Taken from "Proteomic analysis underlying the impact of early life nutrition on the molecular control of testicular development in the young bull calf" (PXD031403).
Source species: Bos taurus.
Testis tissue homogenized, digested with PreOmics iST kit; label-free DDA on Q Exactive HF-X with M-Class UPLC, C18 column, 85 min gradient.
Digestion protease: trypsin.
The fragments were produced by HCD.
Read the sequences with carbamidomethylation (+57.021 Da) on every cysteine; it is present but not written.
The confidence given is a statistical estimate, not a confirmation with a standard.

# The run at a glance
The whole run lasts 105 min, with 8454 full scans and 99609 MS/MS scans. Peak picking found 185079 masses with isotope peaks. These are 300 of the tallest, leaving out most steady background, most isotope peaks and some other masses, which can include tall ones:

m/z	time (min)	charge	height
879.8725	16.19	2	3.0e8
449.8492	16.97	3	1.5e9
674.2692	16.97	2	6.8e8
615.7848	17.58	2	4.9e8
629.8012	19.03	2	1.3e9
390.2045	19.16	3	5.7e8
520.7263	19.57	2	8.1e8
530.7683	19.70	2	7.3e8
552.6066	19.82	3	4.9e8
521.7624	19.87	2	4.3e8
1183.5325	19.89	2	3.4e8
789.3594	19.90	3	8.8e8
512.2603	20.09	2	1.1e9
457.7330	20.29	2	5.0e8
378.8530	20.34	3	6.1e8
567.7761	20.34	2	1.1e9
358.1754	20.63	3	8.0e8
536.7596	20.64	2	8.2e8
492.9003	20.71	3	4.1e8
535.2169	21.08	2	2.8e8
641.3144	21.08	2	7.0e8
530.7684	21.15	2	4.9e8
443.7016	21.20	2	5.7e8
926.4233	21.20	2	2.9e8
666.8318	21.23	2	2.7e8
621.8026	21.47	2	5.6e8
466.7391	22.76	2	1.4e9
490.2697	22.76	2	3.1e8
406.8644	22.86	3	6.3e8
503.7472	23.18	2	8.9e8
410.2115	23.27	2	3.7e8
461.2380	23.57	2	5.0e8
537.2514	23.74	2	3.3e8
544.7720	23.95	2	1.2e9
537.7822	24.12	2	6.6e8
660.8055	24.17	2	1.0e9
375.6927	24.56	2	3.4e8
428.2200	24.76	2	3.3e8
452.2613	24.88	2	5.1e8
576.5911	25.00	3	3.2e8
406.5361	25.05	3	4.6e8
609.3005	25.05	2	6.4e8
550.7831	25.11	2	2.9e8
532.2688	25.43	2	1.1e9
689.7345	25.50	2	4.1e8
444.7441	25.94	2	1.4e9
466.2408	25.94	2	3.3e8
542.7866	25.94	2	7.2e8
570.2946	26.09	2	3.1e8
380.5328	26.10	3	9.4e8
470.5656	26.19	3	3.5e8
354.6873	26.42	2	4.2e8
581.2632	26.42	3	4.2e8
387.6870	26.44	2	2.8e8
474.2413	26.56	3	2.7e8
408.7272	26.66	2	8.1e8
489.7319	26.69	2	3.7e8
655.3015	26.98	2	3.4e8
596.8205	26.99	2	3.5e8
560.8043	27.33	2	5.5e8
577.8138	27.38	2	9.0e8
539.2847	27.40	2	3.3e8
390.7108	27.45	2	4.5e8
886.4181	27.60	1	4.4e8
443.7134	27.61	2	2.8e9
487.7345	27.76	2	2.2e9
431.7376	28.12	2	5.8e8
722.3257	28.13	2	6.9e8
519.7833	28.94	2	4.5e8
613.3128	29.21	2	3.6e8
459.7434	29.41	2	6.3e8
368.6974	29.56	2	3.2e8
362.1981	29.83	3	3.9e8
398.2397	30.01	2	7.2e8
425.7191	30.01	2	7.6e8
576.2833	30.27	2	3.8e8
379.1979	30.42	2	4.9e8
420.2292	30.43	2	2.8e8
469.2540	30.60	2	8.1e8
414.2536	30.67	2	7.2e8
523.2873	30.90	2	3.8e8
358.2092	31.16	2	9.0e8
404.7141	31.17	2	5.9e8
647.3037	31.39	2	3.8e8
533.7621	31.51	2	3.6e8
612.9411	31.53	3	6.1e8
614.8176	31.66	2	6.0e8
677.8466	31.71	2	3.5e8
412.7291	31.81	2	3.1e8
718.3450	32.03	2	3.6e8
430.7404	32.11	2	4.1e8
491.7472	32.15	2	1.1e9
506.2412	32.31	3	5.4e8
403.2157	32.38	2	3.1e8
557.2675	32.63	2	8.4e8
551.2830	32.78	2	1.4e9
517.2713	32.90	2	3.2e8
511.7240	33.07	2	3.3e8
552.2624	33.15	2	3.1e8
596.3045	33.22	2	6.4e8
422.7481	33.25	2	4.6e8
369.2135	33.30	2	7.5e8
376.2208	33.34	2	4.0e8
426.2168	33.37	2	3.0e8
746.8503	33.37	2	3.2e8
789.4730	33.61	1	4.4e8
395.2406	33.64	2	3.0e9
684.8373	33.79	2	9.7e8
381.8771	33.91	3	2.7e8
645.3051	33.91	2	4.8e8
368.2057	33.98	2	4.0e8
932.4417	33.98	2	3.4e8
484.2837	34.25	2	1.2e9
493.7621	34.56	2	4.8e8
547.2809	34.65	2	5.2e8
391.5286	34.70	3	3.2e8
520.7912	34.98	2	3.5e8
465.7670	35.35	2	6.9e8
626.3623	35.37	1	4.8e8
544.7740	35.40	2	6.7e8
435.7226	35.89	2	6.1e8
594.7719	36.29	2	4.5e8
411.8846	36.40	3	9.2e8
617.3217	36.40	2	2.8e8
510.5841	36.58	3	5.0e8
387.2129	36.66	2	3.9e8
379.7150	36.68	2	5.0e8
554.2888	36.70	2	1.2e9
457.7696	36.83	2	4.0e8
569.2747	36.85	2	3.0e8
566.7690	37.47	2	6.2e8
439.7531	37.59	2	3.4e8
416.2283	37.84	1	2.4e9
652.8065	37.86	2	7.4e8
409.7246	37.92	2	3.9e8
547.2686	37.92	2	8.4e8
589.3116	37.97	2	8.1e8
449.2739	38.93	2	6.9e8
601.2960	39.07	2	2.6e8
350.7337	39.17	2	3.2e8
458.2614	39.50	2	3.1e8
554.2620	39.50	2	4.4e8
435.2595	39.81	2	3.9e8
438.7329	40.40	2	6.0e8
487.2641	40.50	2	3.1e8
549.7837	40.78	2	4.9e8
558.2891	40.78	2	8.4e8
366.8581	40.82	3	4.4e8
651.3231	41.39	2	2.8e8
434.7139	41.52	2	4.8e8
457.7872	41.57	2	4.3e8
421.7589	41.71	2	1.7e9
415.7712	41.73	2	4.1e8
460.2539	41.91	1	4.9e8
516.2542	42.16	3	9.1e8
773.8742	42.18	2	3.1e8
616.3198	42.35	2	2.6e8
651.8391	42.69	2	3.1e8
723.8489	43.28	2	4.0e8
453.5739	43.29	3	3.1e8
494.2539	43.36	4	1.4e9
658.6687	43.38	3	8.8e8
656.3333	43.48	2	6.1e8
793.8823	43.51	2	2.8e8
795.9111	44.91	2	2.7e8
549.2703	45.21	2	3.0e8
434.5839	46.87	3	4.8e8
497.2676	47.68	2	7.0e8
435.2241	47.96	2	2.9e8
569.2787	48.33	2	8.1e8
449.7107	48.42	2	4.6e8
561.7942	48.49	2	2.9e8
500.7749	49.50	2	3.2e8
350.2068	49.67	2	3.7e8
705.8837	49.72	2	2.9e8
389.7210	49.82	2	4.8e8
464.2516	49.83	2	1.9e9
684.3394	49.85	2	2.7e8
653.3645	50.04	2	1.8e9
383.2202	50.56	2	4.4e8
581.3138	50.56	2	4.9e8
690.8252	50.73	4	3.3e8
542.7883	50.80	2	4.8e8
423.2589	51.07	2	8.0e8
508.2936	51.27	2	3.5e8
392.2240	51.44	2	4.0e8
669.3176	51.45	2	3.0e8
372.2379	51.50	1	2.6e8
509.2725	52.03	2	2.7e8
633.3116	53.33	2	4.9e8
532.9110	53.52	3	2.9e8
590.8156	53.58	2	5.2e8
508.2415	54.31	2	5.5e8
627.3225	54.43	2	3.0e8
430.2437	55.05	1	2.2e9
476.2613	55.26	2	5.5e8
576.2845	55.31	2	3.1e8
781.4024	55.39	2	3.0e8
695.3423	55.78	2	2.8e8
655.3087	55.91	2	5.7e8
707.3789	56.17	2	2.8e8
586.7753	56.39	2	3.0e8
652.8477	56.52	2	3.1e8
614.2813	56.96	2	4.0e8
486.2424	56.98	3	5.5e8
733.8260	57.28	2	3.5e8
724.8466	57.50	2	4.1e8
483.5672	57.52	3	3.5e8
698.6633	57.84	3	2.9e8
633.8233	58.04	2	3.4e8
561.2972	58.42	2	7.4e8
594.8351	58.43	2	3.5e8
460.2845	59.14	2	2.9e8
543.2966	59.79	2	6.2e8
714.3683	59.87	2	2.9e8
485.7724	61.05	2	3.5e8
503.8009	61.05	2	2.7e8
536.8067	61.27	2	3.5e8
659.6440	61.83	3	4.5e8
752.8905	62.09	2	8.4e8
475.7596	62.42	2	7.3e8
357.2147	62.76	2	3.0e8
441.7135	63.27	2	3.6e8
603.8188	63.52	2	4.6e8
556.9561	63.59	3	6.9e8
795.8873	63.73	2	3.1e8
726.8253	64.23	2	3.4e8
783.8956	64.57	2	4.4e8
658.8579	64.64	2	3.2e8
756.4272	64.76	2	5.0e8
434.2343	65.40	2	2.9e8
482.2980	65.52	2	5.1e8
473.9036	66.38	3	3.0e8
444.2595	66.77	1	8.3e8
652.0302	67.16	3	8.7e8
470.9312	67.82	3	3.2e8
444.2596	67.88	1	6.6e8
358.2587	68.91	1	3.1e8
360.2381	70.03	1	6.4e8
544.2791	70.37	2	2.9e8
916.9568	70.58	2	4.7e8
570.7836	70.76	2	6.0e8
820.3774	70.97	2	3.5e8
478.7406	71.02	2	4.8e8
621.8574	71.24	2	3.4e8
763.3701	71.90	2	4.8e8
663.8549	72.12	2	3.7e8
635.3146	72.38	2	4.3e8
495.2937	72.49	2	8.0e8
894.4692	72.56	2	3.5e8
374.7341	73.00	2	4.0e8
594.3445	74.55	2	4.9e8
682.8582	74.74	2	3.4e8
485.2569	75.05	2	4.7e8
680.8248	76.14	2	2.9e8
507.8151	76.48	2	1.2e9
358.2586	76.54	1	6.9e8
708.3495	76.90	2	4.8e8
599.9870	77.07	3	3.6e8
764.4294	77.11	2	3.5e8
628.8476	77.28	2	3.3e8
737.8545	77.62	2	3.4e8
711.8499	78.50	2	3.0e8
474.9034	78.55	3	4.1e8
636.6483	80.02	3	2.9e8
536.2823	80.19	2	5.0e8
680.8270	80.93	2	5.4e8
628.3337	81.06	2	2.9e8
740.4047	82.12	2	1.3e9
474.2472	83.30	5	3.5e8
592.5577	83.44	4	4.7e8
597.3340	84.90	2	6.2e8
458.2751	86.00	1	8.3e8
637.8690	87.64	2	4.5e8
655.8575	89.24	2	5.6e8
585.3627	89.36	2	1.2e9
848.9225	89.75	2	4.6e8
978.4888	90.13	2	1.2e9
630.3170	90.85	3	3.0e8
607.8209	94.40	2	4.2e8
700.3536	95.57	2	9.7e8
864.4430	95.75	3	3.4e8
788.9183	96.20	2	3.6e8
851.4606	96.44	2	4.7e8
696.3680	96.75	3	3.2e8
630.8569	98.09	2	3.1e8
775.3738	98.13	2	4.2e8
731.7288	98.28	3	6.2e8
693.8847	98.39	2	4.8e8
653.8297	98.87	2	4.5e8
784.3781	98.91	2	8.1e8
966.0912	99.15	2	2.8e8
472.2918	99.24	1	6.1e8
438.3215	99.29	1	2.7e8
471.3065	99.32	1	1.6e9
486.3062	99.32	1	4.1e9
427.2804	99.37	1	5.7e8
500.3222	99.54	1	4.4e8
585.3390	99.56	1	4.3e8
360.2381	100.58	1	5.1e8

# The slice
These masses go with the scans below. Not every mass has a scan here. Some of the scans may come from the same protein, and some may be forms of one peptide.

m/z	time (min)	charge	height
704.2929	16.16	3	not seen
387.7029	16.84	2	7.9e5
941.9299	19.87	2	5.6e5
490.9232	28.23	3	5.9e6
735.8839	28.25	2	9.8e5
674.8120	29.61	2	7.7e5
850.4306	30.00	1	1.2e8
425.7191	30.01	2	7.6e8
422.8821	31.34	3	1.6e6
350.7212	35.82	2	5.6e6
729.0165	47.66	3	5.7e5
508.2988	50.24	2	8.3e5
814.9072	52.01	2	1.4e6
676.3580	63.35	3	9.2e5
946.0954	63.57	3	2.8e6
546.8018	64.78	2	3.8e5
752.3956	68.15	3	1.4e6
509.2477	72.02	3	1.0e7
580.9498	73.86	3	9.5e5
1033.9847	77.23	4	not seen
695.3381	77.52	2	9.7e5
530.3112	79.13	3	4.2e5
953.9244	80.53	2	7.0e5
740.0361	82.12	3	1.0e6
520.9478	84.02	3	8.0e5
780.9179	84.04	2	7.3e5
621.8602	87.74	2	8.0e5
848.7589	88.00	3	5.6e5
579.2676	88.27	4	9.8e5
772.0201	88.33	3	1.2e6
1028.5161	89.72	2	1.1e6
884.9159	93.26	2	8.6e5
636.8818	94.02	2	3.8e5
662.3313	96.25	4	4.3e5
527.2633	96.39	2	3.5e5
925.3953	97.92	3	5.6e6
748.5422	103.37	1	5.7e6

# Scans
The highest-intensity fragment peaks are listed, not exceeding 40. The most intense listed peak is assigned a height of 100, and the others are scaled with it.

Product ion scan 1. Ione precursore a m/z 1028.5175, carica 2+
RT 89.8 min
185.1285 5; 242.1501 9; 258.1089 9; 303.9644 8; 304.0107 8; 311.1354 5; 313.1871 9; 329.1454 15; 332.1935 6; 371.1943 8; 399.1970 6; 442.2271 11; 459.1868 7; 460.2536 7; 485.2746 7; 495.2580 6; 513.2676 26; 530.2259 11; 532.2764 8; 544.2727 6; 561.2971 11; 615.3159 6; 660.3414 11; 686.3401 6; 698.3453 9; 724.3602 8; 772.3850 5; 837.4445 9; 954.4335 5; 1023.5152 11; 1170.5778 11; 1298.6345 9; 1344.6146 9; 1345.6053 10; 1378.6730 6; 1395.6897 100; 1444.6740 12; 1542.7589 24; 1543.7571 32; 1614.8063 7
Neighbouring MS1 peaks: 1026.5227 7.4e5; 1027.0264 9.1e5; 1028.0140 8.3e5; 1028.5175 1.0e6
Labelled peaks: b2 at 185.1285 | LQ internal at 242.1501 | QE internal at 258.1089 | QEA-H2O internal at 311.1354 | b3 at 313.1871 | QEA internal at 329.1454 | y3 at 332.1935 | LQE internal at 371.1943 | b4 at 442.2271 | y4 at 460.2536 | a5 at 485.2746 | b5-H2O at 495.2580 | b5 at 513.2676 | y5-NH3 at 544.2727 | y5 at 561.2971 | b6 at 660.3414 | y13^2 at 698.3453 | y6 at 724.3602 | y7 at 837.4445 | y9 at 1023.5152 | y10 at 1170.5778 | y12 at 1298.6345 | y13-NH3 at 1378.6730 | y13 at 1395.6897 | y14 at 1542.7589 | y14 13C at 1543.7571
Proposed sequence: ALQEAFPGAFGELYTQNAK at M+1
Reliability: highly likely
Source protein: Glypican-1 (GPC1, G3X745)

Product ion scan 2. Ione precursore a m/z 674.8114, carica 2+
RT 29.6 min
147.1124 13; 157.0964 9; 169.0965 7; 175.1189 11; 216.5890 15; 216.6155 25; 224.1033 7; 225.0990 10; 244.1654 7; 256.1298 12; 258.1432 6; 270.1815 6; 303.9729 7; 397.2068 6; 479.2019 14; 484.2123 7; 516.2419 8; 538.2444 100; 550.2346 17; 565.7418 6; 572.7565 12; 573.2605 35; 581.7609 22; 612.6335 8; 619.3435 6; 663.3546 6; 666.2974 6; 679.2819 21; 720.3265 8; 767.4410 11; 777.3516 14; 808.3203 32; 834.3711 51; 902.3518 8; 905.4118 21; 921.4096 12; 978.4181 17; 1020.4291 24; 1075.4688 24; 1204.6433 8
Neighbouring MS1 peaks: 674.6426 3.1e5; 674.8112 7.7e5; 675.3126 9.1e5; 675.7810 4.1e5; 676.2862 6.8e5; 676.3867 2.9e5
Labelled peaks: b2-H2O at 169.0965 | y1 at 175.1189 | b3-H2O at 256.1298 | PGLE internal at 397.2068 | y4 at 479.2019 | y10^2 at 538.2444 | y5 at 550.2346 | y11-H2O^2 at 572.7565 | y11^2 at 581.7609 | precursor-NH3^2 at 666.2974 | y6 at 679.2819 | y7 at 808.3203 | y8 at 921.4096 | y9 at 978.4181 | y10 at 1075.4688
Proposed sequence: VSSPGLEEAGCSR
Reliability: almost certain
Source protein: BRCA1-A complex subunit RAP80 (UIMC1, G3N0S0)
Another precursor seems to contribute: DSQDAGGFGPEDR/2 at m/z 675.78, with y4 at 516.2419 | y5 at 573.2605 | y6 at 720.3265 | y7 at 777.3516 | y8 at 834.3711 | y9 at 905.4118 | y10 at 1020.4291

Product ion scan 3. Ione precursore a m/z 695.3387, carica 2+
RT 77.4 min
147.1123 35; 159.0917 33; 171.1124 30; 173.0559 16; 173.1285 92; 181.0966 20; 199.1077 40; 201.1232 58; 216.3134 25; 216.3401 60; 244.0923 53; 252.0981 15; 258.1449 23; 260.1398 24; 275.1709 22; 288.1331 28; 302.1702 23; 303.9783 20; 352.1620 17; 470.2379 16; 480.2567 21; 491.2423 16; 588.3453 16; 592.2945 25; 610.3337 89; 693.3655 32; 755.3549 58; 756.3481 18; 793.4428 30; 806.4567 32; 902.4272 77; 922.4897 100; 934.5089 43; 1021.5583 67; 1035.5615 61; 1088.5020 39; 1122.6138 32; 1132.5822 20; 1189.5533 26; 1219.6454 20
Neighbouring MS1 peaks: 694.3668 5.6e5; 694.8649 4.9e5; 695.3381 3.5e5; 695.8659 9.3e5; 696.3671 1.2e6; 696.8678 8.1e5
Labelled peaks: y1 at 147.1123 | imm W at 159.0917 | a2 at 173.1285 | b2 at 201.1232 | y2-NH3 at 258.1449 | y2 at 275.1709 | y5-NH3^2 at 288.1331 | b3 at 302.1702 | b4-H2O at 470.2379 | y4 at 491.2423 | y5 at 592.2945 | y6 at 755.3549 | y7 at 902.4272 | y8 at 1088.5020 | y9 at 1189.5533
Proposed sequence: SLTWFYTTDQK
Reliability: almost certain
Source protein: CD48 molecule (CD48, Q2KHZ6)

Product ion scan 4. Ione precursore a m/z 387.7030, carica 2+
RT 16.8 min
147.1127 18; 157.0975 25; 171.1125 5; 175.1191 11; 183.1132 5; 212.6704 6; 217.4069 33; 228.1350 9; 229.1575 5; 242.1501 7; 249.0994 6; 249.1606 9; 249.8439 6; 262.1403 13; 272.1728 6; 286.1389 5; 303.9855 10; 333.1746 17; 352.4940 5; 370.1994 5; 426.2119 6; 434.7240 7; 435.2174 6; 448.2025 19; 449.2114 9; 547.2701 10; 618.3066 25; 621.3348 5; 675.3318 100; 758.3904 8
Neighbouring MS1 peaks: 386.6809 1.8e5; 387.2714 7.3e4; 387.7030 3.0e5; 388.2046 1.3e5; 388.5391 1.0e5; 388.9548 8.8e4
Labelled peaks: y1 at 147.1127 | b2 at 157.0975 | AV internal at 171.1125 | b3 at 228.1350 | y2 at 262.1403 | AVD internal at 286.1389 | y3 at 333.1746 | y4 at 448.2025 | y5 at 547.2701 | y6 at 618.3066 | y7 at 675.3318
Proposed sequence: VGAVDADK
Reliability: almost certain
Source protein: Protein disulfide-isomerase A6 (PDIA6, A6QNL5)

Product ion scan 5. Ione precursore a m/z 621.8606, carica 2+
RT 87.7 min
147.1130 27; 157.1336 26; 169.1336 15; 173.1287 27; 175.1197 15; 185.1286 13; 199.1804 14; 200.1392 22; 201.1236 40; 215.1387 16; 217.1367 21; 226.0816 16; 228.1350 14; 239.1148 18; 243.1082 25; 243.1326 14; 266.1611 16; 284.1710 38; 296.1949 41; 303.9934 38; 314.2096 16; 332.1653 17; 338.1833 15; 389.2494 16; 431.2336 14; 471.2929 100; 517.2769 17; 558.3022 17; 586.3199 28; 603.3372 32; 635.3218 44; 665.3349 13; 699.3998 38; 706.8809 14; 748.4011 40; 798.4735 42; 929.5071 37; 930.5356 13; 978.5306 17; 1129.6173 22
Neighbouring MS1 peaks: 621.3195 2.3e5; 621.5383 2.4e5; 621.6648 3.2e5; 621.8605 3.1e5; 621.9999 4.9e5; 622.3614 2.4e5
Labelled peaks: y1 at 147.1130 | a2 at 173.1287 | VQ-CO internal at 200.1392 | b2 at 201.1236 | VQ internal at 228.1350 | b3-H2O at 296.1949 | b3 at 314.2096 | SLM internal at 332.1653 | SLMV internal at 431.2336 | y4 at 471.2929 | y5 at 586.3199 | y6 at 699.3998 | y7 at 798.4735 | y8 at 929.5071
Proposed sequence: ISLMVLDPVQK
Reliability: almost certain
Source protein: CD48 molecule (CD48, Q2KHZ6)

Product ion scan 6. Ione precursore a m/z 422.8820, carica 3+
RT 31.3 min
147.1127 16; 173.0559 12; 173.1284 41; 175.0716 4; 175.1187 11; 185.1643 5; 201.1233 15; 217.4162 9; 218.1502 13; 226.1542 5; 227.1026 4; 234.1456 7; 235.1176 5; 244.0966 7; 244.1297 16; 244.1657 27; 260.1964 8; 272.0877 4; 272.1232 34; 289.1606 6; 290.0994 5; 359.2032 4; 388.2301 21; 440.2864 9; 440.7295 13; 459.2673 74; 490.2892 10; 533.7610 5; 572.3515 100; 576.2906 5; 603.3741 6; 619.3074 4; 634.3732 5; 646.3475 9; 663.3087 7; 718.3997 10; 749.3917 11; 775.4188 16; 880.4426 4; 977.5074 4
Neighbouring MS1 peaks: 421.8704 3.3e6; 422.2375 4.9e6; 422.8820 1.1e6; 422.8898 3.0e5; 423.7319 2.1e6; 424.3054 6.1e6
Labelled peaks: y1 at 147.1127 | a2 at 173.1284 | b2 at 201.1233 | y2 at 218.1502 | y8^2 at 440.7295 | y10^2 at 533.7610 | PHAELD internal at 663.3087
Proposed sequence: SLGEPHAELDAK
Reliability: highly likely
Source protein: PIH1 domain-containing protein 1 (PIH1D1, Q0VCI6)

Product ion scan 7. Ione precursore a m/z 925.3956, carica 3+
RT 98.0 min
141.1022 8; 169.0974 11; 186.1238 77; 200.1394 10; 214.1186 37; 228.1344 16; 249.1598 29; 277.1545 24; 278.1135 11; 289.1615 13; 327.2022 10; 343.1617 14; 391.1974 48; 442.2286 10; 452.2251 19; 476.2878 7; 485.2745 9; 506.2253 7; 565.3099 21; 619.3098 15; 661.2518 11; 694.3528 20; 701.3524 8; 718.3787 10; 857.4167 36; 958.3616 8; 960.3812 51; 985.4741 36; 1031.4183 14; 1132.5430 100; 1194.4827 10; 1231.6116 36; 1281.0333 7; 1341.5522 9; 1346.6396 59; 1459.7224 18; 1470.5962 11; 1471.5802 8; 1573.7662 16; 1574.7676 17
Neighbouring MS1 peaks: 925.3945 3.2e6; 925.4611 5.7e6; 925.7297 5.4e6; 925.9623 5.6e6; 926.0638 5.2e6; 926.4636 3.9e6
Labelled peaks: a2 at 186.1238 | b2 at 214.1186 | b3 at 327.2022 | b4 at 442.2286 | y5 at 661.2518 | y7 at 960.3812 | y8 at 1031.4183 | y9 at 1194.4827 | y20^2 at 1281.0333 | y10 at 1341.5522 | y11 at 1470.5962
Proposed sequence: NVLDSEDVWM[Oxidation]VEFYAP[Oxidation]WCGHCK
Reliability: less likely
Other possibilities: NVLDSEDVWM[Oxidation]VEFYAPW[Oxidation]CGHCK (less likely)
Source protein: Protein disulfide-isomerase A6 (PDIA6, A6QNL5), if the peptide is right

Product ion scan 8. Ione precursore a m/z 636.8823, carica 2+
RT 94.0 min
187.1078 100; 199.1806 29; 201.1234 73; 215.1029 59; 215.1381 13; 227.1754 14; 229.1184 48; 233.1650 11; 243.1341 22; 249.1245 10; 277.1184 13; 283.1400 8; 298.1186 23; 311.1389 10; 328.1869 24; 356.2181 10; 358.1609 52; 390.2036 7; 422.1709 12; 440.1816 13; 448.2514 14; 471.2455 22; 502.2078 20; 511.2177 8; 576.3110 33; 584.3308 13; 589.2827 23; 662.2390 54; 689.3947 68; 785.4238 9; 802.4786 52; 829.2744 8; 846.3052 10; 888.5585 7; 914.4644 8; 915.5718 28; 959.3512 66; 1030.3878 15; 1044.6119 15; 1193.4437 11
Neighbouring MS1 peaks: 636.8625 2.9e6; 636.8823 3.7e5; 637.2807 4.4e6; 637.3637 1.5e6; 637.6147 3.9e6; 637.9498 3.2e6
Labelled peaks: y8 at 888.5585
Proposed sequence: EAALFIVPSVVK
Reliability: about even
Source protein: Krev interaction trapped protein 1 (KRIT1, Q6TNJ1), if the peptide is right
Another precursor seems to contribute: DLELLIQTATR/2 at m/z 636.86, with b2 at 229.1184 | b3 at 358.1609 | y4 at 448.2514 | b4 at 471.2455 | y5 at 576.3110 | b5 at 584.3308 | y6 at 689.3947 | y7 at 802.4786 | y9 at 1044.6119

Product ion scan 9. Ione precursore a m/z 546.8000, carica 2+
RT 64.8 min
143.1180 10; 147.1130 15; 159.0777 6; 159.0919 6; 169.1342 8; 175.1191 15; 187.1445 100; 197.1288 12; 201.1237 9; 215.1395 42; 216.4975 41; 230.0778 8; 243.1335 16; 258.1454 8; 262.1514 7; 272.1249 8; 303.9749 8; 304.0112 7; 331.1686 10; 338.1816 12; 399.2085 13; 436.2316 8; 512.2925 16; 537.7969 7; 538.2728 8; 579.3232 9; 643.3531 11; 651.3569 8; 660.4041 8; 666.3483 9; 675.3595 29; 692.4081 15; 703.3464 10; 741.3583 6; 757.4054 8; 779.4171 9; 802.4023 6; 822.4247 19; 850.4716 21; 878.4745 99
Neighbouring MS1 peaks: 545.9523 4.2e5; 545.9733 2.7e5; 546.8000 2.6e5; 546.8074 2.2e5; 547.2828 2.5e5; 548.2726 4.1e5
Labelled peaks: y1 at 147.1130 | a2 at 215.1395 | b2 at 243.1335 | y2-NH3 at 258.1454 | precursor-H2O^2 at 537.7969 | y5 at 666.3483 | y6 at 779.4171 | y7 at 850.4716
Proposed sequence: LEALDYLQK
Reliability: almost certain
Source protein: PHD finger protein 20-like protein 1 (PHF20L1, A2VE56)

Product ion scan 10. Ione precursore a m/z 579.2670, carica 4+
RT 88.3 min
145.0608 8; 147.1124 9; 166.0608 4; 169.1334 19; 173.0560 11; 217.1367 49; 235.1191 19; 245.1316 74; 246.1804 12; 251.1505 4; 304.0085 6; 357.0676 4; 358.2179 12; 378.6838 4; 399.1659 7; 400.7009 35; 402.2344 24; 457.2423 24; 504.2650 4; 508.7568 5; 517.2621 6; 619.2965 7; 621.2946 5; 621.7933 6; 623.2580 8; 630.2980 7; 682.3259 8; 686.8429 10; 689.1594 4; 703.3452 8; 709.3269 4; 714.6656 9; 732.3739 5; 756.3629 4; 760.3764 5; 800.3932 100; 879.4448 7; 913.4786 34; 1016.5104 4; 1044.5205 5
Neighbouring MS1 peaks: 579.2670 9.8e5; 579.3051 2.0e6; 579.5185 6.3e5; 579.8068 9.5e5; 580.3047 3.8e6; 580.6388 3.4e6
Labelled peaks: a2 at 145.0608 | y1 at 147.1124 | b2 at 173.0560 | y2 at 246.1804 | y4 at 504.2650 | y8^2 at 508.7568 | y5 at 619.2965 | y10-H2O^2 at 621.2946 | y10-NH3^2 at 621.7933 | PHICD internal at 623.2580 | y10^2 at 630.2980 | y16^3 at 682.3259 | y11^2 at 686.8429 | y17^3 at 714.6656 | y6 at 732.3739 | y12^2 at 760.3764 | y7 at 879.4448 | y8 at 1016.5104
Proposed sequence: GDPHICDFLENHFLDEEVK
Reliability: almost certain
Source protein: Ferritin light chain (FTL, O46415)
Another precursor seems to contribute: IMLPWDPTGK/2 at m/z 579.31, with b2 at 245.1316 | b3 at 358.2179 | y4 at 402.2344 | y5 at 517.2621 | y6 at 703.3452 | y7 at 800.3932 | y8 at 913.4786 | y9 at 1044.5205

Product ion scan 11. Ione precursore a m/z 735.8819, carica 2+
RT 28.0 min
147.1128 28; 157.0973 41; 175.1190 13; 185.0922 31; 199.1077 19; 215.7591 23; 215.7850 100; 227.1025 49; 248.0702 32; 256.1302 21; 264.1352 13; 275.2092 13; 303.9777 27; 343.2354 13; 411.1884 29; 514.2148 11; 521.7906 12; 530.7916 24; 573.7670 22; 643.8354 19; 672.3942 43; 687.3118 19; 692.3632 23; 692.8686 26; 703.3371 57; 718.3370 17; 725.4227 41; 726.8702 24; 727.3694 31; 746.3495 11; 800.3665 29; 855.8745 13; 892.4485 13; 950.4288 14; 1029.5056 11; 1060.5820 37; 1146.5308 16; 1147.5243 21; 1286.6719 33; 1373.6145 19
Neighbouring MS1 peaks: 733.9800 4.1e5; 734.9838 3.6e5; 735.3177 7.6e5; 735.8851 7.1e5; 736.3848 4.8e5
Labelled peaks: y1 at 147.1128 | a2 at 157.0973 | b2 at 185.0922 | b3-H2O at 264.1352 | y3 at 343.2354 | b4 at 411.1884 | y10-H2O^2 at 521.7906 | y10^2 at 530.7916 | y12^2 at 643.8354 | y13^2 at 692.3632 | y13^2 13C at 692.8686 | y7 at 725.4227 | precursor-H2O^2 at 726.8702 | precursor-NH3^2 at 727.3694 | b7 at 746.3495 | y10 at 1060.5820 | y12 at 1286.6719
Proposed sequence: SPPEPHTPPSTPVK
Reliability: highly likely
Source protein: Alpha-adducin (ADD1, A0A3Q1N7L7)

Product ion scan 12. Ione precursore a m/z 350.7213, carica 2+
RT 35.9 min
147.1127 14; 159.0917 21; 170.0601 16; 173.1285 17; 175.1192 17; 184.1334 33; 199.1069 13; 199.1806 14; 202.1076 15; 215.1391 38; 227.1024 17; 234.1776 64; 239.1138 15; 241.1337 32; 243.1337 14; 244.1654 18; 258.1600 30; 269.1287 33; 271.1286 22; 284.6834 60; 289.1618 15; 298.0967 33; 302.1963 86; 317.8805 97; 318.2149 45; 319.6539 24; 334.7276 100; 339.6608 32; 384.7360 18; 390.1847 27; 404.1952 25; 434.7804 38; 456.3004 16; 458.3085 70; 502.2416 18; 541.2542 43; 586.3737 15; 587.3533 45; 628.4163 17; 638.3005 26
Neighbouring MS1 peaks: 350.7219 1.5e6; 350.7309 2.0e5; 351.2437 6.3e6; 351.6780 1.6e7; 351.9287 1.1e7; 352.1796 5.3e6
Labelled peaks: -
Proposed sequence: unknown

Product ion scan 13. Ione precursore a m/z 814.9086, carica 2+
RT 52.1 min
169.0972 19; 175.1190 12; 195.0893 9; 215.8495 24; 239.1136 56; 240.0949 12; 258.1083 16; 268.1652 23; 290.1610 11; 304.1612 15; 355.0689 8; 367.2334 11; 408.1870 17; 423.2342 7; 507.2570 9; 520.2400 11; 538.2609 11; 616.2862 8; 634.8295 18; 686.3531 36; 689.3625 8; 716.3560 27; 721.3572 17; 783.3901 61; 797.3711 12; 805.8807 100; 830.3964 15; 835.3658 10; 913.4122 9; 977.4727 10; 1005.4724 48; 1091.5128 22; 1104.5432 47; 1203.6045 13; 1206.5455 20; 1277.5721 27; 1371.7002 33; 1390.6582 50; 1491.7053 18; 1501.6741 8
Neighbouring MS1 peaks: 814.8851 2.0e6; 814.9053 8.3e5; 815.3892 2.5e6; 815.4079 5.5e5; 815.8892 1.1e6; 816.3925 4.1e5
Labelled peaks: b2-H2O at 240.0949 | b2 at 258.1083 | PAV internal at 268.1652 | PAVV internal at 367.2334 | b4-H2O at 408.1870 | b5-H2O at 507.2570 | y5-NH3 at 616.2862 | y13^2 at 686.3531 | y7 at 835.3658 | y9 at 1005.4724 | y10 at 1104.5432 | y11 at 1203.6045 | y13 at 1371.7002
Proposed sequence: EQPAVVGLDSEEVEK
Reliability: highly likely
Source protein: 5'-(N(7)-methylguanosine 5'-triphospho)-[mRNA] hydrolase (DCP1A, A7MAZ9)

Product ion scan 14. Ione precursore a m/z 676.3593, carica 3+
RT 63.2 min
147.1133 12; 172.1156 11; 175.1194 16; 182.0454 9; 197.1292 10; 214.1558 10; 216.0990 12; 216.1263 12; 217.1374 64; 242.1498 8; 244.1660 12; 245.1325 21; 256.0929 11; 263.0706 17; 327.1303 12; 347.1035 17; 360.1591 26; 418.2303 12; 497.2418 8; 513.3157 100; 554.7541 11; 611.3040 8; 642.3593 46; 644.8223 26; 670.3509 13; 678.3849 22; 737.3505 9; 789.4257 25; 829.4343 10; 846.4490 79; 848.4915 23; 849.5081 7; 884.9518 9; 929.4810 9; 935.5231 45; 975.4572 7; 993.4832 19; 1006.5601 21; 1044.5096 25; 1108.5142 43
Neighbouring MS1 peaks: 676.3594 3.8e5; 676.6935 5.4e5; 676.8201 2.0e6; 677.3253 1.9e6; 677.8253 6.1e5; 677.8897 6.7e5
Labelled peaks: y1 at 147.1133 | a2 at 214.1558 | b2 at 242.1498 | b5-NH3 at 497.2418 | precursor-H2O^3 at 670.3509 | y6 at 737.3505 | y15^2 at 829.4343 | y16-NH3^2 at 884.9518 | y8 at 975.4572
Proposed sequence: QLQGSVLQVVHTPENYSK
Reliability: highly likely
Source protein: CD48 molecule (CD48, Q2KHZ6)

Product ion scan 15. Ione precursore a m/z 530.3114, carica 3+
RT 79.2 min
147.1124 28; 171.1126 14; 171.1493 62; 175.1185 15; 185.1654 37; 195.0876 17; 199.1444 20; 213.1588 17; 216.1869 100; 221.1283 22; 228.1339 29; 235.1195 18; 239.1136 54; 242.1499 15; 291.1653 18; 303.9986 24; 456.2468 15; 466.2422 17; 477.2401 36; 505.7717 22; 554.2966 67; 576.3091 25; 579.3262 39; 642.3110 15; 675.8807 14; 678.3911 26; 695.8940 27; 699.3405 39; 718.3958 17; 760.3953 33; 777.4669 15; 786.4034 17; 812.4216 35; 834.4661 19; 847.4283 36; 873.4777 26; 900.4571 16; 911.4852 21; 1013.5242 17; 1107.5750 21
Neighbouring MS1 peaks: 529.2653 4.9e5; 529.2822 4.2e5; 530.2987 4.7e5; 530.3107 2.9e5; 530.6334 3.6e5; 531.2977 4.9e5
Labelled peaks: a2 at 171.1493 | y1 at 175.1185 | b2 at 199.1444 | y10^2 at 505.7717 | y11^2 at 554.2966 | PHILD internal at 576.3091 | y14^2 at 695.8940 | y8 at 760.3953 | y9 at 873.4777 | y11 at 1107.5750
Proposed sequence: VVAVLPHILDTGAAGR
Reliability: highly likely
Source protein: Protein disulfide-isomerase A6 (PDIA6, A6QNL5)

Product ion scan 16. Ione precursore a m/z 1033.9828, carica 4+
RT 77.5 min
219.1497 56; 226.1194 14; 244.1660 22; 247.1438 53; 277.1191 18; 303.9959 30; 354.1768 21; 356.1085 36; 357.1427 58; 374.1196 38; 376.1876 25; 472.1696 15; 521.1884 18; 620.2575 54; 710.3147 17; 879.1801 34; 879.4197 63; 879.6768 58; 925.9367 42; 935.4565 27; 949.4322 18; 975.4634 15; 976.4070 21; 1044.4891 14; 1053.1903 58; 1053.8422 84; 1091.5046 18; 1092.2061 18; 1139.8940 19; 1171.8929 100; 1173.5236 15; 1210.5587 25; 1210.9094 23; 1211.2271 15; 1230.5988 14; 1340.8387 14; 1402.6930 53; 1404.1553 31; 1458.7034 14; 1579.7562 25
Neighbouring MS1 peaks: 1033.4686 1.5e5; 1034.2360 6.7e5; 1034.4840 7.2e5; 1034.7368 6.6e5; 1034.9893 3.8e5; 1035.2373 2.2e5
Labelled peaks: a2 at 219.1497 | PQ internal at 226.1194 | y2 at 244.1660 | b2 at 247.1438 | FE internal at 277.1191 | PQQ internal at 354.1768 | EED-H2O internal at 356.1085 | DPGS internal at 357.1427 | EED internal at 374.1196 | b3 at 376.1876 | FEED internal at 521.1884 | b5 at 620.2575 | y16^2 at 925.9367 | y25^3 at 935.4565 | y17^2 at 975.4634 | b9 at 976.4070 | y28^3 at 1053.1903 | y29^3 at 1091.5046 | y32^3 at 1171.8929 | b32^3 at 1173.5236 | y25^2 at 1402.6930
Proposed sequence: VFEEDPGSDPQQPTFSLTAHVPQAHSQDVNCVAWNPK
Reliability: highly likely
Source protein: Probable cytosolic iron-sulfur protein assembly protein CIAO1 (CIAO1, Q32PJ6)

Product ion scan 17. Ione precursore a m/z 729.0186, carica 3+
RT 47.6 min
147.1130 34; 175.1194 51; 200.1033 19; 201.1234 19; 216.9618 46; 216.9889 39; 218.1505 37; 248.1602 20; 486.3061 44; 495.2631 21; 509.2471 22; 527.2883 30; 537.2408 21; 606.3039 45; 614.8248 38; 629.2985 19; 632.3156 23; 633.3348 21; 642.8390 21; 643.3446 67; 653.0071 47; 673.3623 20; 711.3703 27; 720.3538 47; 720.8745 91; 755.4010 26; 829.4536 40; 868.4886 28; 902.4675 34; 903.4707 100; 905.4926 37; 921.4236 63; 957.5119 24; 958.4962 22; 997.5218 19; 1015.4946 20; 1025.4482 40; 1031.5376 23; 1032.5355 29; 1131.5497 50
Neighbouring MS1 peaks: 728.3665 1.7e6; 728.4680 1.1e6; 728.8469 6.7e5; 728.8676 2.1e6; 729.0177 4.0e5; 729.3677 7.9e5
Labelled peaks: y1 at 147.1130 | y2 at 248.1602 | y6 at 755.4010 | y7 at 868.4886 | y8 at 997.5218 | y17-H2O^2 at 1015.4946 | b9 at 1025.4482
Proposed sequence: HIQQVDCSGYELEQLHTK
Reliability: highly likely
Source protein: Nuclear pore complex protein Nup98-Nup96 (NUP98, E1BCV4)

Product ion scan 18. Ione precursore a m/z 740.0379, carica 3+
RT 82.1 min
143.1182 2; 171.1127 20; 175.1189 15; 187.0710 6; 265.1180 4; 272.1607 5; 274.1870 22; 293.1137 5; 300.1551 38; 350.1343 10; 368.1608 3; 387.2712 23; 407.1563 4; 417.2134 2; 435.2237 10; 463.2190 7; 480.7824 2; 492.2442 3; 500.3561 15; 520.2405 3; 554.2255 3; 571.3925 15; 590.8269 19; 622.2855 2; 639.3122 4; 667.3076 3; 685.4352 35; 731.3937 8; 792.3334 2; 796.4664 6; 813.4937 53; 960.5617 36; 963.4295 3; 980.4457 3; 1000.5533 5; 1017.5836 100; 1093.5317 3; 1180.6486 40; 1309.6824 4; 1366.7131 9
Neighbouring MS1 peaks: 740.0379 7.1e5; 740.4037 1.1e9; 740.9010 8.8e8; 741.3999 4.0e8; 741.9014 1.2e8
Labelled peaks: y1 at 175.1189 | y2 at 274.1870
Proposed sequence: QFKLSCSKLAASFQ[Deamidated]SMEVR
Reliability: less likely
Other possibilities: QFKLSCSKLAASFQSMEVR at M+1 (less likely); Q[Deamidated]FKLSCSKLAASFQSMEVR (less likely)
Source protein: Ras-related GTP-binding protein A (RRAGA, Q3SX43), if the peptide is right

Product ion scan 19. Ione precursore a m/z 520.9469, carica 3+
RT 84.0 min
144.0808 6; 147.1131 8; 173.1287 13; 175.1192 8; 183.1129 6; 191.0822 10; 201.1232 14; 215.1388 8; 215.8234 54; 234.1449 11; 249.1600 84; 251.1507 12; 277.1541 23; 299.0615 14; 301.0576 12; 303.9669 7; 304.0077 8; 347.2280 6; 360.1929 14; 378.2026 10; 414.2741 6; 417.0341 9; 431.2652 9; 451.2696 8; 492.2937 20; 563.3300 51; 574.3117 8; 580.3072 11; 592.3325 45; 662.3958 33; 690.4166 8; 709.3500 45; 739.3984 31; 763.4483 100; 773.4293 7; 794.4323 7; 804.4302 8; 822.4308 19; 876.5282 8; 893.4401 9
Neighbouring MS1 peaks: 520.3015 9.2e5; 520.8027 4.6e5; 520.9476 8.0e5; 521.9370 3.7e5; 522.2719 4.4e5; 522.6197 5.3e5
Labelled peaks: y1 at 147.1131 | y2 at 234.1449 | b2 at 251.1507 | y3 at 347.2280 | b4 at 451.2696 | y6-H2O at 574.3117 | b5 at 580.3072 | y6 at 592.3325 | b6 at 709.3500 | y7 at 739.3984 | b7-H2O at 804.4302 | b7 at 822.4308
Proposed sequence: HLTVEELFGTSLSK
Reliability: almost certain
Source protein: 5'-(N(7)-methylguanosine 5'-triphospho)-[mRNA] hydrolase (DCP1A, A7MAZ9)
Another precursor seems to contribute: YLTVAAVFR/2 at m/z 520.30, with y1 at 175.1192 | b2 at 277.1541 | b3 at 378.2026 | y4 at 492.2937 | y5 at 563.3300 | y6 at 662.3958 | y7 at 763.4483 | y8 at 876.5282

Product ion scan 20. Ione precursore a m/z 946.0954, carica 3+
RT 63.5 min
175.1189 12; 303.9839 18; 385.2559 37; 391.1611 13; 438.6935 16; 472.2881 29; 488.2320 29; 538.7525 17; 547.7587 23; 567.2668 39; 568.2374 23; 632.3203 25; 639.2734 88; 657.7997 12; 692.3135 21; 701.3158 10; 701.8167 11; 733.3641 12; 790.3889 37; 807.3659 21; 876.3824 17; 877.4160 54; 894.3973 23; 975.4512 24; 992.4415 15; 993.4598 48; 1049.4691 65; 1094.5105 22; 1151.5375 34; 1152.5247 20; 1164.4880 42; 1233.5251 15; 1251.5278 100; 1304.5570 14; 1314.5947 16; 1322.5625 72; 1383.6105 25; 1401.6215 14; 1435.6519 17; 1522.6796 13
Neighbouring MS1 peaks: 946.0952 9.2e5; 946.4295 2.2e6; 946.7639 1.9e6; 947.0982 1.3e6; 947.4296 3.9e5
Labelled peaks: y1 at 175.1189 | y3 at 385.2559 | b9-H2O^2 at 438.6935 | y4 at 472.2881 | b10-H2O^2 at 488.2320 | b11-H2O^2 at 538.7525 | b11^2 at 547.7587 | b12-H2O^2 at 567.2668 | b5 at 568.2374 | y5 at 632.3203 | b6 at 639.2734 | b13^2 at 657.7997 | b14-H2O^2 at 692.3135 | b14^2 at 701.3158 | b14^2 13C at 701.8167 | y6 at 733.3641 | y7 at 790.3889 | b8 at 807.3659 | b9-H2O at 876.3824 | y8 at 877.4160 | b9 at 894.3973 | b10-H2O at 975.4512 | y9 at 992.4415 | b10 at 993.4598 | y10 at 1049.4691 | b11 at 1094.5105 | b12 at 1151.5375 | y11 at 1164.4880 | y12-H2O at 1233.5251 | y12 at 1251.5278 | y13-H2O at 1304.5570 | b13 at 1314.5947 | y13 at 1322.5625 | b14-H2O at 1383.6105 | b14 at 1401.6215 | y14 at 1435.6519 | y15 at 1522.6796
Proposed sequence: HSDVEAPASVTGYSLASDGDSGTCSPLR
Reliability: almost certain
Source protein: Alpha-adducin (ADD1, A0A3Q1N7L7)

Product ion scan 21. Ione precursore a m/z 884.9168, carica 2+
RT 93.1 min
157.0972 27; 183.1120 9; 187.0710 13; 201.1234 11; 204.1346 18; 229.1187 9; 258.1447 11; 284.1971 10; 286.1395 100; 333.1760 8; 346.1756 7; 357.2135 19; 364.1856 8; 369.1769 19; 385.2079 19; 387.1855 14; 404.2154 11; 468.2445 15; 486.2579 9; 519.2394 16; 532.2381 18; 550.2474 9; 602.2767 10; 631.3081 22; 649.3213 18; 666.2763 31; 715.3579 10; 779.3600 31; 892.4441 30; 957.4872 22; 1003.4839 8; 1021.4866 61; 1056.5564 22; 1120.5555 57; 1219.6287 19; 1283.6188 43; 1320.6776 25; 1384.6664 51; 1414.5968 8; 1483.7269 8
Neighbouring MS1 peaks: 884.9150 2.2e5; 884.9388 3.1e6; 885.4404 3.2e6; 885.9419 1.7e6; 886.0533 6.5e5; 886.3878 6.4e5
Labelled peaks: b3 at 284.1971 | y9-NH3^2 at 532.2381 | y12 at 1414.5968
Proposed sequence: GLLASCSDDGELAFWK
Reliability: about even
Source protein: Probable cytosolic iron-sulfur protein assembly protein CIAO1 (CIAO1, Q32PJ6), if the peptide is right
Another precursor seems to contribute: VGEVTYVELLM[Oxidation]DAEGK/2 at m/z 884.94, with b2 at 157.0972 | y2 at 204.1346 | b3 at 286.1395 | y3 at 333.1760 | b4 at 385.2079 | y4 at 404.2154 | b5 at 486.2579 | y5 at 519.2394 | b6 at 649.3213 | y6 at 666.2763 | y7 at 779.3600 | y8 at 892.4441 | y9 at 1021.4866 | y10 at 1120.5555 | y11 at 1283.6188 | y12 at 1384.6664 | y13 at 1483.7269

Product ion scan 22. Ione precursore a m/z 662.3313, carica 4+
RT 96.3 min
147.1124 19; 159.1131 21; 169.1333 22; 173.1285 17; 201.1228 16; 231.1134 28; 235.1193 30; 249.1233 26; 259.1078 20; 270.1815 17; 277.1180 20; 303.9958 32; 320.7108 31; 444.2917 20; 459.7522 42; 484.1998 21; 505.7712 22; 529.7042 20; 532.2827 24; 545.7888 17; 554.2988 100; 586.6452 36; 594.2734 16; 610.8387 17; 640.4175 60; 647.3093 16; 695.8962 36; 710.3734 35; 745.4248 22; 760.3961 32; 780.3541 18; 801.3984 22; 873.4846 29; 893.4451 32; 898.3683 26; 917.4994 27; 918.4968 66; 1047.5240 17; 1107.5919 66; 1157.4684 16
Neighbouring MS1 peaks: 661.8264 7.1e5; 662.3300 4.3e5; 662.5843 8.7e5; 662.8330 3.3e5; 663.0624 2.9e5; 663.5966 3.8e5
Relative to scan 15, the neutral mass is about 1057.38 Da heavier. The peaks in common include that scan's y8, y9, y10^2, y11, y11^2 and y14^2.
Labelled peaks: VVA internal at 270.1815 | y10^2 at 505.7712 | b8^2 at 529.7042 | y6 at 532.2827 | y11-NH3^2 at 545.7888 | y11^2 at 554.2988 | y12^2 at 610.8387 | y7 at 647.3093 | y14^2 at 695.8962 | y15^2 at 745.4248 | y8 at 760.3961 | y9 at 873.4846 | b7 at 898.3683 | y11 at 1107.5919 | b9 at 1157.4684
Proposed sequence: TCEEHQLCVVAVLPHILDTGAAGR
Reliability: highly likely
Source protein: Protein disulfide-isomerase A6 (PDIA6, A6QNL5)

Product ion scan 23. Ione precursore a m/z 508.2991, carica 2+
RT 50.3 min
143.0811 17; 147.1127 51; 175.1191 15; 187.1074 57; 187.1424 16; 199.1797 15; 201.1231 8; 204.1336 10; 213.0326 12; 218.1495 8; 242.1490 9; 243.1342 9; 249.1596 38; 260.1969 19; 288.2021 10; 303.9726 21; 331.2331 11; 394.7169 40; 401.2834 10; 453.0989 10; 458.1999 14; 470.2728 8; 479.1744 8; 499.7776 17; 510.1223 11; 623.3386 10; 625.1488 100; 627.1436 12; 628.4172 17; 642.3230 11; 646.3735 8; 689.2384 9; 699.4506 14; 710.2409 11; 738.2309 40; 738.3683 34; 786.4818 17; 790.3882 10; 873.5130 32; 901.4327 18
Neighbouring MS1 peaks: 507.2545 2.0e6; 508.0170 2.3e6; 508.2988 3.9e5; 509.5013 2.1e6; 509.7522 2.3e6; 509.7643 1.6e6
Labelled peaks: b2 at 143.0811 | y1 at 175.1191 | y2 at 288.2021 | y3 at 401.2834 | y5 at 628.4172 | y6 at 699.4506 | y7 at 786.4818 | y8 at 873.5130
Proposed sequence: AASSANLLLR
Reliability: almost certain
Source protein: Echinoderm microtubule-associated protein-like 3 (EML3, F6RJ80)

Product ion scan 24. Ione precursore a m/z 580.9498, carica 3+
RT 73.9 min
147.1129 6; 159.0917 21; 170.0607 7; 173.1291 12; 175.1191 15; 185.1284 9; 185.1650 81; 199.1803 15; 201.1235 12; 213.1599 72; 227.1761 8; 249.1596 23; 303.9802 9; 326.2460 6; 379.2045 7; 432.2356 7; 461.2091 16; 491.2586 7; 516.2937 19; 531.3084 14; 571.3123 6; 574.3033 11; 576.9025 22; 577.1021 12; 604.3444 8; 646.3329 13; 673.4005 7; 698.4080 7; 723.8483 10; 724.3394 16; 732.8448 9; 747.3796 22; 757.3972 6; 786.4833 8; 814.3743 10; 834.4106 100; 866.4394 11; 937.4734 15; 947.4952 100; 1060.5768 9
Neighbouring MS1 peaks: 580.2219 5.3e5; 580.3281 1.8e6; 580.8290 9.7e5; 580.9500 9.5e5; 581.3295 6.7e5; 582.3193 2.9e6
Labelled peaks: y1 at 175.1191 | a2 at 249.1596 | y5 at 491.2586 | y6 at 604.3444 | y13-H2O^2 at 723.8483 | b13-H2O^2 at 724.3394 | y13^2 at 732.8448 | y14^2 at 814.3743 | y8 at 866.4394 | y9 at 937.4734
Proposed sequence: LYQDFHAFDLSGATR
Reliability: almost certain
Source protein: WD repeat domain 73-like (LOC783802, Q2NKZ0)
Another precursor seems to contribute: VLISTDVWAR/2 at m/z 580.33, with b2 at 213.1599 | b3 at 326.2460 | y3 at 432.2356 | y5 at 646.3329 | y6 at 747.3796 | y7 at 834.4106 | y8 at 947.4952 | y9 at 1060.5768

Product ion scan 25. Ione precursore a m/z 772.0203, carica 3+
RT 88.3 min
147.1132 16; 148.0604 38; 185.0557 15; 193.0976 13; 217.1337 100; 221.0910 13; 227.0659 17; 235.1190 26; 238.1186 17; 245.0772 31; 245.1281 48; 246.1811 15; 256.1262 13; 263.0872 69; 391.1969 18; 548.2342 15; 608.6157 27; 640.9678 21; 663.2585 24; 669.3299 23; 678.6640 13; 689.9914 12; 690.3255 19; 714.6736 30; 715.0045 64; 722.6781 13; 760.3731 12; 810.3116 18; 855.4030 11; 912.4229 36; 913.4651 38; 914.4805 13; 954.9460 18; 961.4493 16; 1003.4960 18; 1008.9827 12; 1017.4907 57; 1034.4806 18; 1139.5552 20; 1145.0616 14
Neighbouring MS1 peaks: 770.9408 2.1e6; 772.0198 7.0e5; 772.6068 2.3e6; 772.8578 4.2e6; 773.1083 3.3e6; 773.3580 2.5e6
The same neutral mass as scan 10, in a different charge state and at about the same time. Shared peaks include that scan's y1, y2, y12^2 and y17^3.
Labelled peaks: y1 at 147.1132 | y2 at 246.1811 | y17^3 at 714.6736 | y17^3 13C at 715.0045 | y12^2 at 760.3731
Proposed sequence: GDPHICDFLENHFLDEEVK
Reliability: about even
Source protein: Ferritin light chain (FTL, O46415), if the peptide is right

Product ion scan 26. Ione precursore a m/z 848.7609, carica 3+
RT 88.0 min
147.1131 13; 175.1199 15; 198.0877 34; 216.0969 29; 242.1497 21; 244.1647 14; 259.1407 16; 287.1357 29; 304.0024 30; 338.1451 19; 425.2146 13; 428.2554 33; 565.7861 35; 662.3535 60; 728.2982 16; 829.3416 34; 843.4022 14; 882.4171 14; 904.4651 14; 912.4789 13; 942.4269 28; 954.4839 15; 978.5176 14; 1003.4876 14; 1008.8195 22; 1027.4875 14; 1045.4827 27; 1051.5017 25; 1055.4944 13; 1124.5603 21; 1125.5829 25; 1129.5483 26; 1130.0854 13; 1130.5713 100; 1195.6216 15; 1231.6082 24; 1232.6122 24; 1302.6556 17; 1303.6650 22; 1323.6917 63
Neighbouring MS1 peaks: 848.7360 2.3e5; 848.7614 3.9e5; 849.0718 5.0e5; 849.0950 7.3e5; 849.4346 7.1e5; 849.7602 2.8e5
Labelled peaks: -
Proposed sequence: unknown

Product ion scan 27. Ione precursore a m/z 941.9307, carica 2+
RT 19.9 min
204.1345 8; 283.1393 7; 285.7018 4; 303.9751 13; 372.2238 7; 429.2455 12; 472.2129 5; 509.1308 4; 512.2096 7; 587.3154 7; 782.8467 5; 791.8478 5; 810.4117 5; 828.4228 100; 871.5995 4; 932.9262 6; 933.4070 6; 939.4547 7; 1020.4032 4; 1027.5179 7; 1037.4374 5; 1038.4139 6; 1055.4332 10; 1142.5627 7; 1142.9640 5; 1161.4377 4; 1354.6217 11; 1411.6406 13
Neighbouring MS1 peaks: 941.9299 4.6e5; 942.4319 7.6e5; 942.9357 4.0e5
Labelled peaks: y2 at 204.1345 | b4-H2O at 283.1393 | y4 at 372.2238 | y5 at 429.2455 | b6 at 472.2129 | b7-NH3 at 512.2096 | y7 at 587.3154 | y18-H2O^2 at 782.8467 | y18^2 at 791.8478 | y10-H2O at 810.4117 | y10 at 828.4228 | precursor-H2O^2 at 932.9262 | precursor-NH3^2 at 933.4070 | y11-NH3 at 939.4547 | y12 at 1027.5179 | b12-H2O at 1037.4374 | b12-NH3 at 1038.4139 | b12 at 1055.4332 | y15 at 1354.6217 | y16 at 1411.6406
Proposed sequence: AASAGNGPDDAQPGSSAGPAGK
Reliability: highly likely
Source protein: Nitric oxide synthase-interacting protein (NOSIP, Q3SWY5)

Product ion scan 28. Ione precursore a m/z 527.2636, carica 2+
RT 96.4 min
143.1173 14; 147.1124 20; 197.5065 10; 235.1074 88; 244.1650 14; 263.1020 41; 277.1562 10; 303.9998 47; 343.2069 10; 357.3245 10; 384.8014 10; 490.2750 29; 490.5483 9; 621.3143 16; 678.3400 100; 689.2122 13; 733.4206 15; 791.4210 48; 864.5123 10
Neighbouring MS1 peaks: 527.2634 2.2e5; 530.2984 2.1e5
Labelled peaks: a2 at 235.1074 | b2 at 263.1020 | y3 at 343.2069 | y4 at 490.2750 | y5 at 621.3143 | y6 at 678.3400 | y7 at 791.4210
Proposed sequence: DFLGMFAPR
Reliability: almost certain
Source protein: Leupaxin (LPXN, A0A3Q1M750)

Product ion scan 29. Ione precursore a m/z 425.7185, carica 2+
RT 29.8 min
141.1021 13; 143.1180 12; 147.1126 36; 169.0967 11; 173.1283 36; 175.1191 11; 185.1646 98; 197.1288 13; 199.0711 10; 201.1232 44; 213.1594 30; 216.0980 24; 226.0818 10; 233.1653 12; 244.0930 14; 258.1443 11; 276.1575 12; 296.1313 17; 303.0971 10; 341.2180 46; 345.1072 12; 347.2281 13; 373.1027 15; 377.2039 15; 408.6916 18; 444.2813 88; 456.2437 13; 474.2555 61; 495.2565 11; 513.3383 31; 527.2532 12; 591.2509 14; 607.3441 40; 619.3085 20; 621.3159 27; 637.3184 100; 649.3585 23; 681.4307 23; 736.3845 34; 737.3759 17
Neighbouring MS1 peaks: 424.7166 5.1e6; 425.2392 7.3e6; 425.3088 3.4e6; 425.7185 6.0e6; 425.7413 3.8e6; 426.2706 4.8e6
Labelled peaks: y1 at 147.1126 | a2 at 216.0980 | b2-H2O at 226.0818 | b2 at 244.0930 | y3 at 347.2281 | y4 at 444.2813 | y5 at 607.3441 | y6 at 736.3845
Proposed sequence: NEYPSIK
Reliability: almost certain
Source protein: NPC intracellular cholesterol transporter 2 (NPC2, P79345)

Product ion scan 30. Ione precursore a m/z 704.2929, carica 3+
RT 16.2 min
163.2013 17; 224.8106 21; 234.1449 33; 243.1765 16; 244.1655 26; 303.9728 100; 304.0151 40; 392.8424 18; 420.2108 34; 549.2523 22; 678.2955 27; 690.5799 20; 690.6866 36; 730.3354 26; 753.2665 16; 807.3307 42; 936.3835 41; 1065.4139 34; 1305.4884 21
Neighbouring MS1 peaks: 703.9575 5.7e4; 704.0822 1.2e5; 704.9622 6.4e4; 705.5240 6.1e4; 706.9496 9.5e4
Labelled peaks: y2 at 234.1449 | y4 at 420.2108 | y5 at 549.2523 | y6 at 678.2955 | b7 at 730.3354 | y7 at 807.3307 | y8 at 936.3835 | y9 at 1065.4139
Proposed sequence: KAEQGSEEGEEEEEEGESK at M+1
Reliability: highly likely
Source protein: ATP-binding cassette sub-family F member 1 (ABCF1, A0A3Q1NB13)

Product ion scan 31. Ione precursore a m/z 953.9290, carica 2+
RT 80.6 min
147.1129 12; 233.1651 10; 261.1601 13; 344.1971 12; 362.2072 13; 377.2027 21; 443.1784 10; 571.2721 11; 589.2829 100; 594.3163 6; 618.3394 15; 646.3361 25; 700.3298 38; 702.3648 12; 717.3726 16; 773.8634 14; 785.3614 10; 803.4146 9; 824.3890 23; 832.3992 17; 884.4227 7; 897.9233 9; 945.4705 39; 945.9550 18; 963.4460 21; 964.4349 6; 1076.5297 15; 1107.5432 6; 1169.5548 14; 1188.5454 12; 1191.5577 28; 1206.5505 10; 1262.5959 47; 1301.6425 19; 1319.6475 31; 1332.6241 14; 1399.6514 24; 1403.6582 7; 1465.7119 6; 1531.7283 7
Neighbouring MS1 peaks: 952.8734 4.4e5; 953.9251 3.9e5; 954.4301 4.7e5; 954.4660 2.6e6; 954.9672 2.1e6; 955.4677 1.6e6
Labelled peaks: y6 at 785.3614 | y7 at 884.4227 | y10 at 1169.5548 | y11 at 1332.6241 | y12 at 1403.6582
Proposed sequence: GQGCTAYDVAVNSDFFR
Reliability: highly likely
Source protein: PIH1 domain-containing protein 1 (PIH1D1, Q0VCI6)
Another precursor seems to contribute: LFTFHADICTLPDTEK/2 at m/z 954.46, with y1 at 147.1129 | b2 at 261.1601 | b3 at 362.2072 | y3 at 377.2027 | y5 at 589.2829 | b5 at 646.3361 | y6 at 702.3648 | b6 at 717.3726 | y7 at 803.4146 | b7 at 832.3992 | y8 at 963.4460 | y9 at 1076.5297 | y10 at 1191.5577 | y11 at 1262.5959 | b11 at 1319.6475 | y12 at 1399.6514 | b13 at 1531.7283

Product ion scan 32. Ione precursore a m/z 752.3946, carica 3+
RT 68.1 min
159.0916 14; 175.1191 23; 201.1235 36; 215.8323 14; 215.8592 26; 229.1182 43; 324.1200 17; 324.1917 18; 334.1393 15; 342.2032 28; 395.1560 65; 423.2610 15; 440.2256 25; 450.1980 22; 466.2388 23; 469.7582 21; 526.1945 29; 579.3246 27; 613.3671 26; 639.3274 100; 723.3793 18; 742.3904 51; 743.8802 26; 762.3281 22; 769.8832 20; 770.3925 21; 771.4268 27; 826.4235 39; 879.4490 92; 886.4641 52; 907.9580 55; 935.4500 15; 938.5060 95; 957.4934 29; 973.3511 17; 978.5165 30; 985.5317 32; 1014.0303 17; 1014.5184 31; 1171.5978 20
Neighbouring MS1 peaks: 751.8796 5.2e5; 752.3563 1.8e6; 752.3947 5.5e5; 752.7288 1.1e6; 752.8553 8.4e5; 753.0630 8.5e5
Labelled peaks: y1 at 175.1191 | a2 at 201.1235 | b2 at 229.1182 | b3-H2O at 324.1917 | b3 at 342.2032 | b4-H2O at 423.2610 | y9^2 at 469.7582 | y14^2 at 769.8832 | y15^2 at 826.4235 | y16^2 at 907.9580 | y9 at 938.5060 | y17^2 at 957.4934 | y18^2 at 1014.0303
Proposed sequence: EVIVYLDDNQKPPVGEGLNR
Reliability: highly likely
Source protein: Nuclear pore complex protein Nup98-Nup96 (NUP98, E1BCV4)

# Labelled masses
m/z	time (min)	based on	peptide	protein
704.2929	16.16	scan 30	KAEQGSEEGEEEEEEGESK at M+1	ABCF1
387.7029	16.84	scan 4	VGAVDADK	PDIA6
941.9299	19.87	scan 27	AASAGNGPDDAQPGSSAGPAGK	NOSIP
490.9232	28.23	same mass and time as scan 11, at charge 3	SPPEPHTPPSTPVK	ADD1
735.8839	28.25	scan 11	SPPEPHTPPSTPVK	ADD1
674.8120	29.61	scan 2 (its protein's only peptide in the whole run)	VSSPGLEEAGCSR	UIMC1 (rests on one peptide)
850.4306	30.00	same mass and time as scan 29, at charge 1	NEYPSIK	NPC2
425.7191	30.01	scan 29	NEYPSIK	NPC2
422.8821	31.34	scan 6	SLGEPHAELDAK	PIH1D1
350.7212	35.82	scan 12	unlabelled	-
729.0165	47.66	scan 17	HIQQVDCSGYELEQLHTK	NUP98
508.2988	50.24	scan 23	AASSANLLLR	EML3
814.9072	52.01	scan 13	EQPAVVGLDSEEVEK	DCP1A
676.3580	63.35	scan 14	QLQGSVLQVVHTPENYSK	CD48
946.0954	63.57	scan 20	HSDVEAPASVTGYSLASDGDSGTCSPLR	ADD1
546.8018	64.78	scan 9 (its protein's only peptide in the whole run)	LEALDYLQK	PHF20L1 (rests on one peptide)
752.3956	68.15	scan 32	EVIVYLDDNQKPPVGEGLNR	NUP98
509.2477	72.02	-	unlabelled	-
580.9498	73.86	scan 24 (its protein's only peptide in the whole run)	LYQDFHAFDLSGATR	WD repeat domain 73-like (Q2NKZ0) (rests on one peptide)
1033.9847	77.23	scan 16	VFEEDPGSDPQQPTFSLTAHVPQAHSQDVNCVAWNPK	CIAO1
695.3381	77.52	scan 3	SLTWFYTTDQK	CD48
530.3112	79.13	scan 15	VVAVLPHILDTGAAGR	PDIA6
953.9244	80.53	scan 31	GQGCTAYDVAVNSDFFR	PIH1D1
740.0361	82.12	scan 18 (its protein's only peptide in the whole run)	QFKLSCSKLAASFQ[Deamidated]SMEVR (only a guess)	RRAGA, if the peptide is right (rests on one peptide)
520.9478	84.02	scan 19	HLTVEELFGTSLSK	DCP1A
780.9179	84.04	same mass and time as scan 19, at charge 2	HLTVEELFGTSLSK	DCP1A
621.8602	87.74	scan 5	ISLMVLDPVQK	CD48
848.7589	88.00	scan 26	unlabelled	-
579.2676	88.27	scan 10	GDPHICDFLENHFLDEEVK	FTL
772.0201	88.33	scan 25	GDPHICDFLENHFLDEEVK (uncertain)	FTL, if the peptide is right
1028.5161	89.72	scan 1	ALQEAFPGAFGELYTQNAK at M+1	GPC1
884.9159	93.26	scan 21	GLLASCSDDGELAFWK (uncertain)	CIAO1, if the peptide is right
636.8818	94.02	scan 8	EAALFIVPSVVK (uncertain)	KRIT1, if the peptide is right
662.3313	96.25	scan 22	TCEEHQLCVVAVLPHILDTGAAGR	PDIA6
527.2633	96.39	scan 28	DFLGMFAPR	LPXN
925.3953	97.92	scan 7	NVLDSEDVWM[Oxidation]VEFYAP[Oxidation]WCGHCK (only a guess)	PDIA6, if the peptide is right
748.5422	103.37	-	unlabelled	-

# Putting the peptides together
- Scans 3, 5 and 14: 3 peptides of CD48 molecule (CD48, Q2KHZ6). These scans cover residues 52-62, 120-130 and 171-188 of its 239 residues.
- Scans 4, 15 and 22: 3 peptides of Protein disulfide-isomerase A6 (PDIA6, A6QNL5). These scans cover residues 91-98 and 303-326 of its 453 residues. Scan 7 may belong here too.
- Scans 6 and 31: 2 peptides of PIH1 domain-containing protein 1 (PIH1D1, Q0VCI6). These scans cover residues 102-130 of its 290 residues.
- Scans 11 and 20: 2 peptides of Alpha-adducin (ADD1, A0A3Q1N7L7). These scans cover residues 407-434 and 631-644 of its 769 residues.
- Scans 13 and 19: 2 peptides of 5'-(N(7)-methylguanosine 5'-triphospho)-[mRNA] hydrolase (DCP1A, A7MAZ9). These scans cover residues 216-244 of its 579 residues.
- Scans 17 and 32: 2 peptides of Nuclear pore complex protein Nup98-Nup96 (NUP98, E1BCV4). These scans cover residues 780-799 and 1687-1704 of its 1799 residues.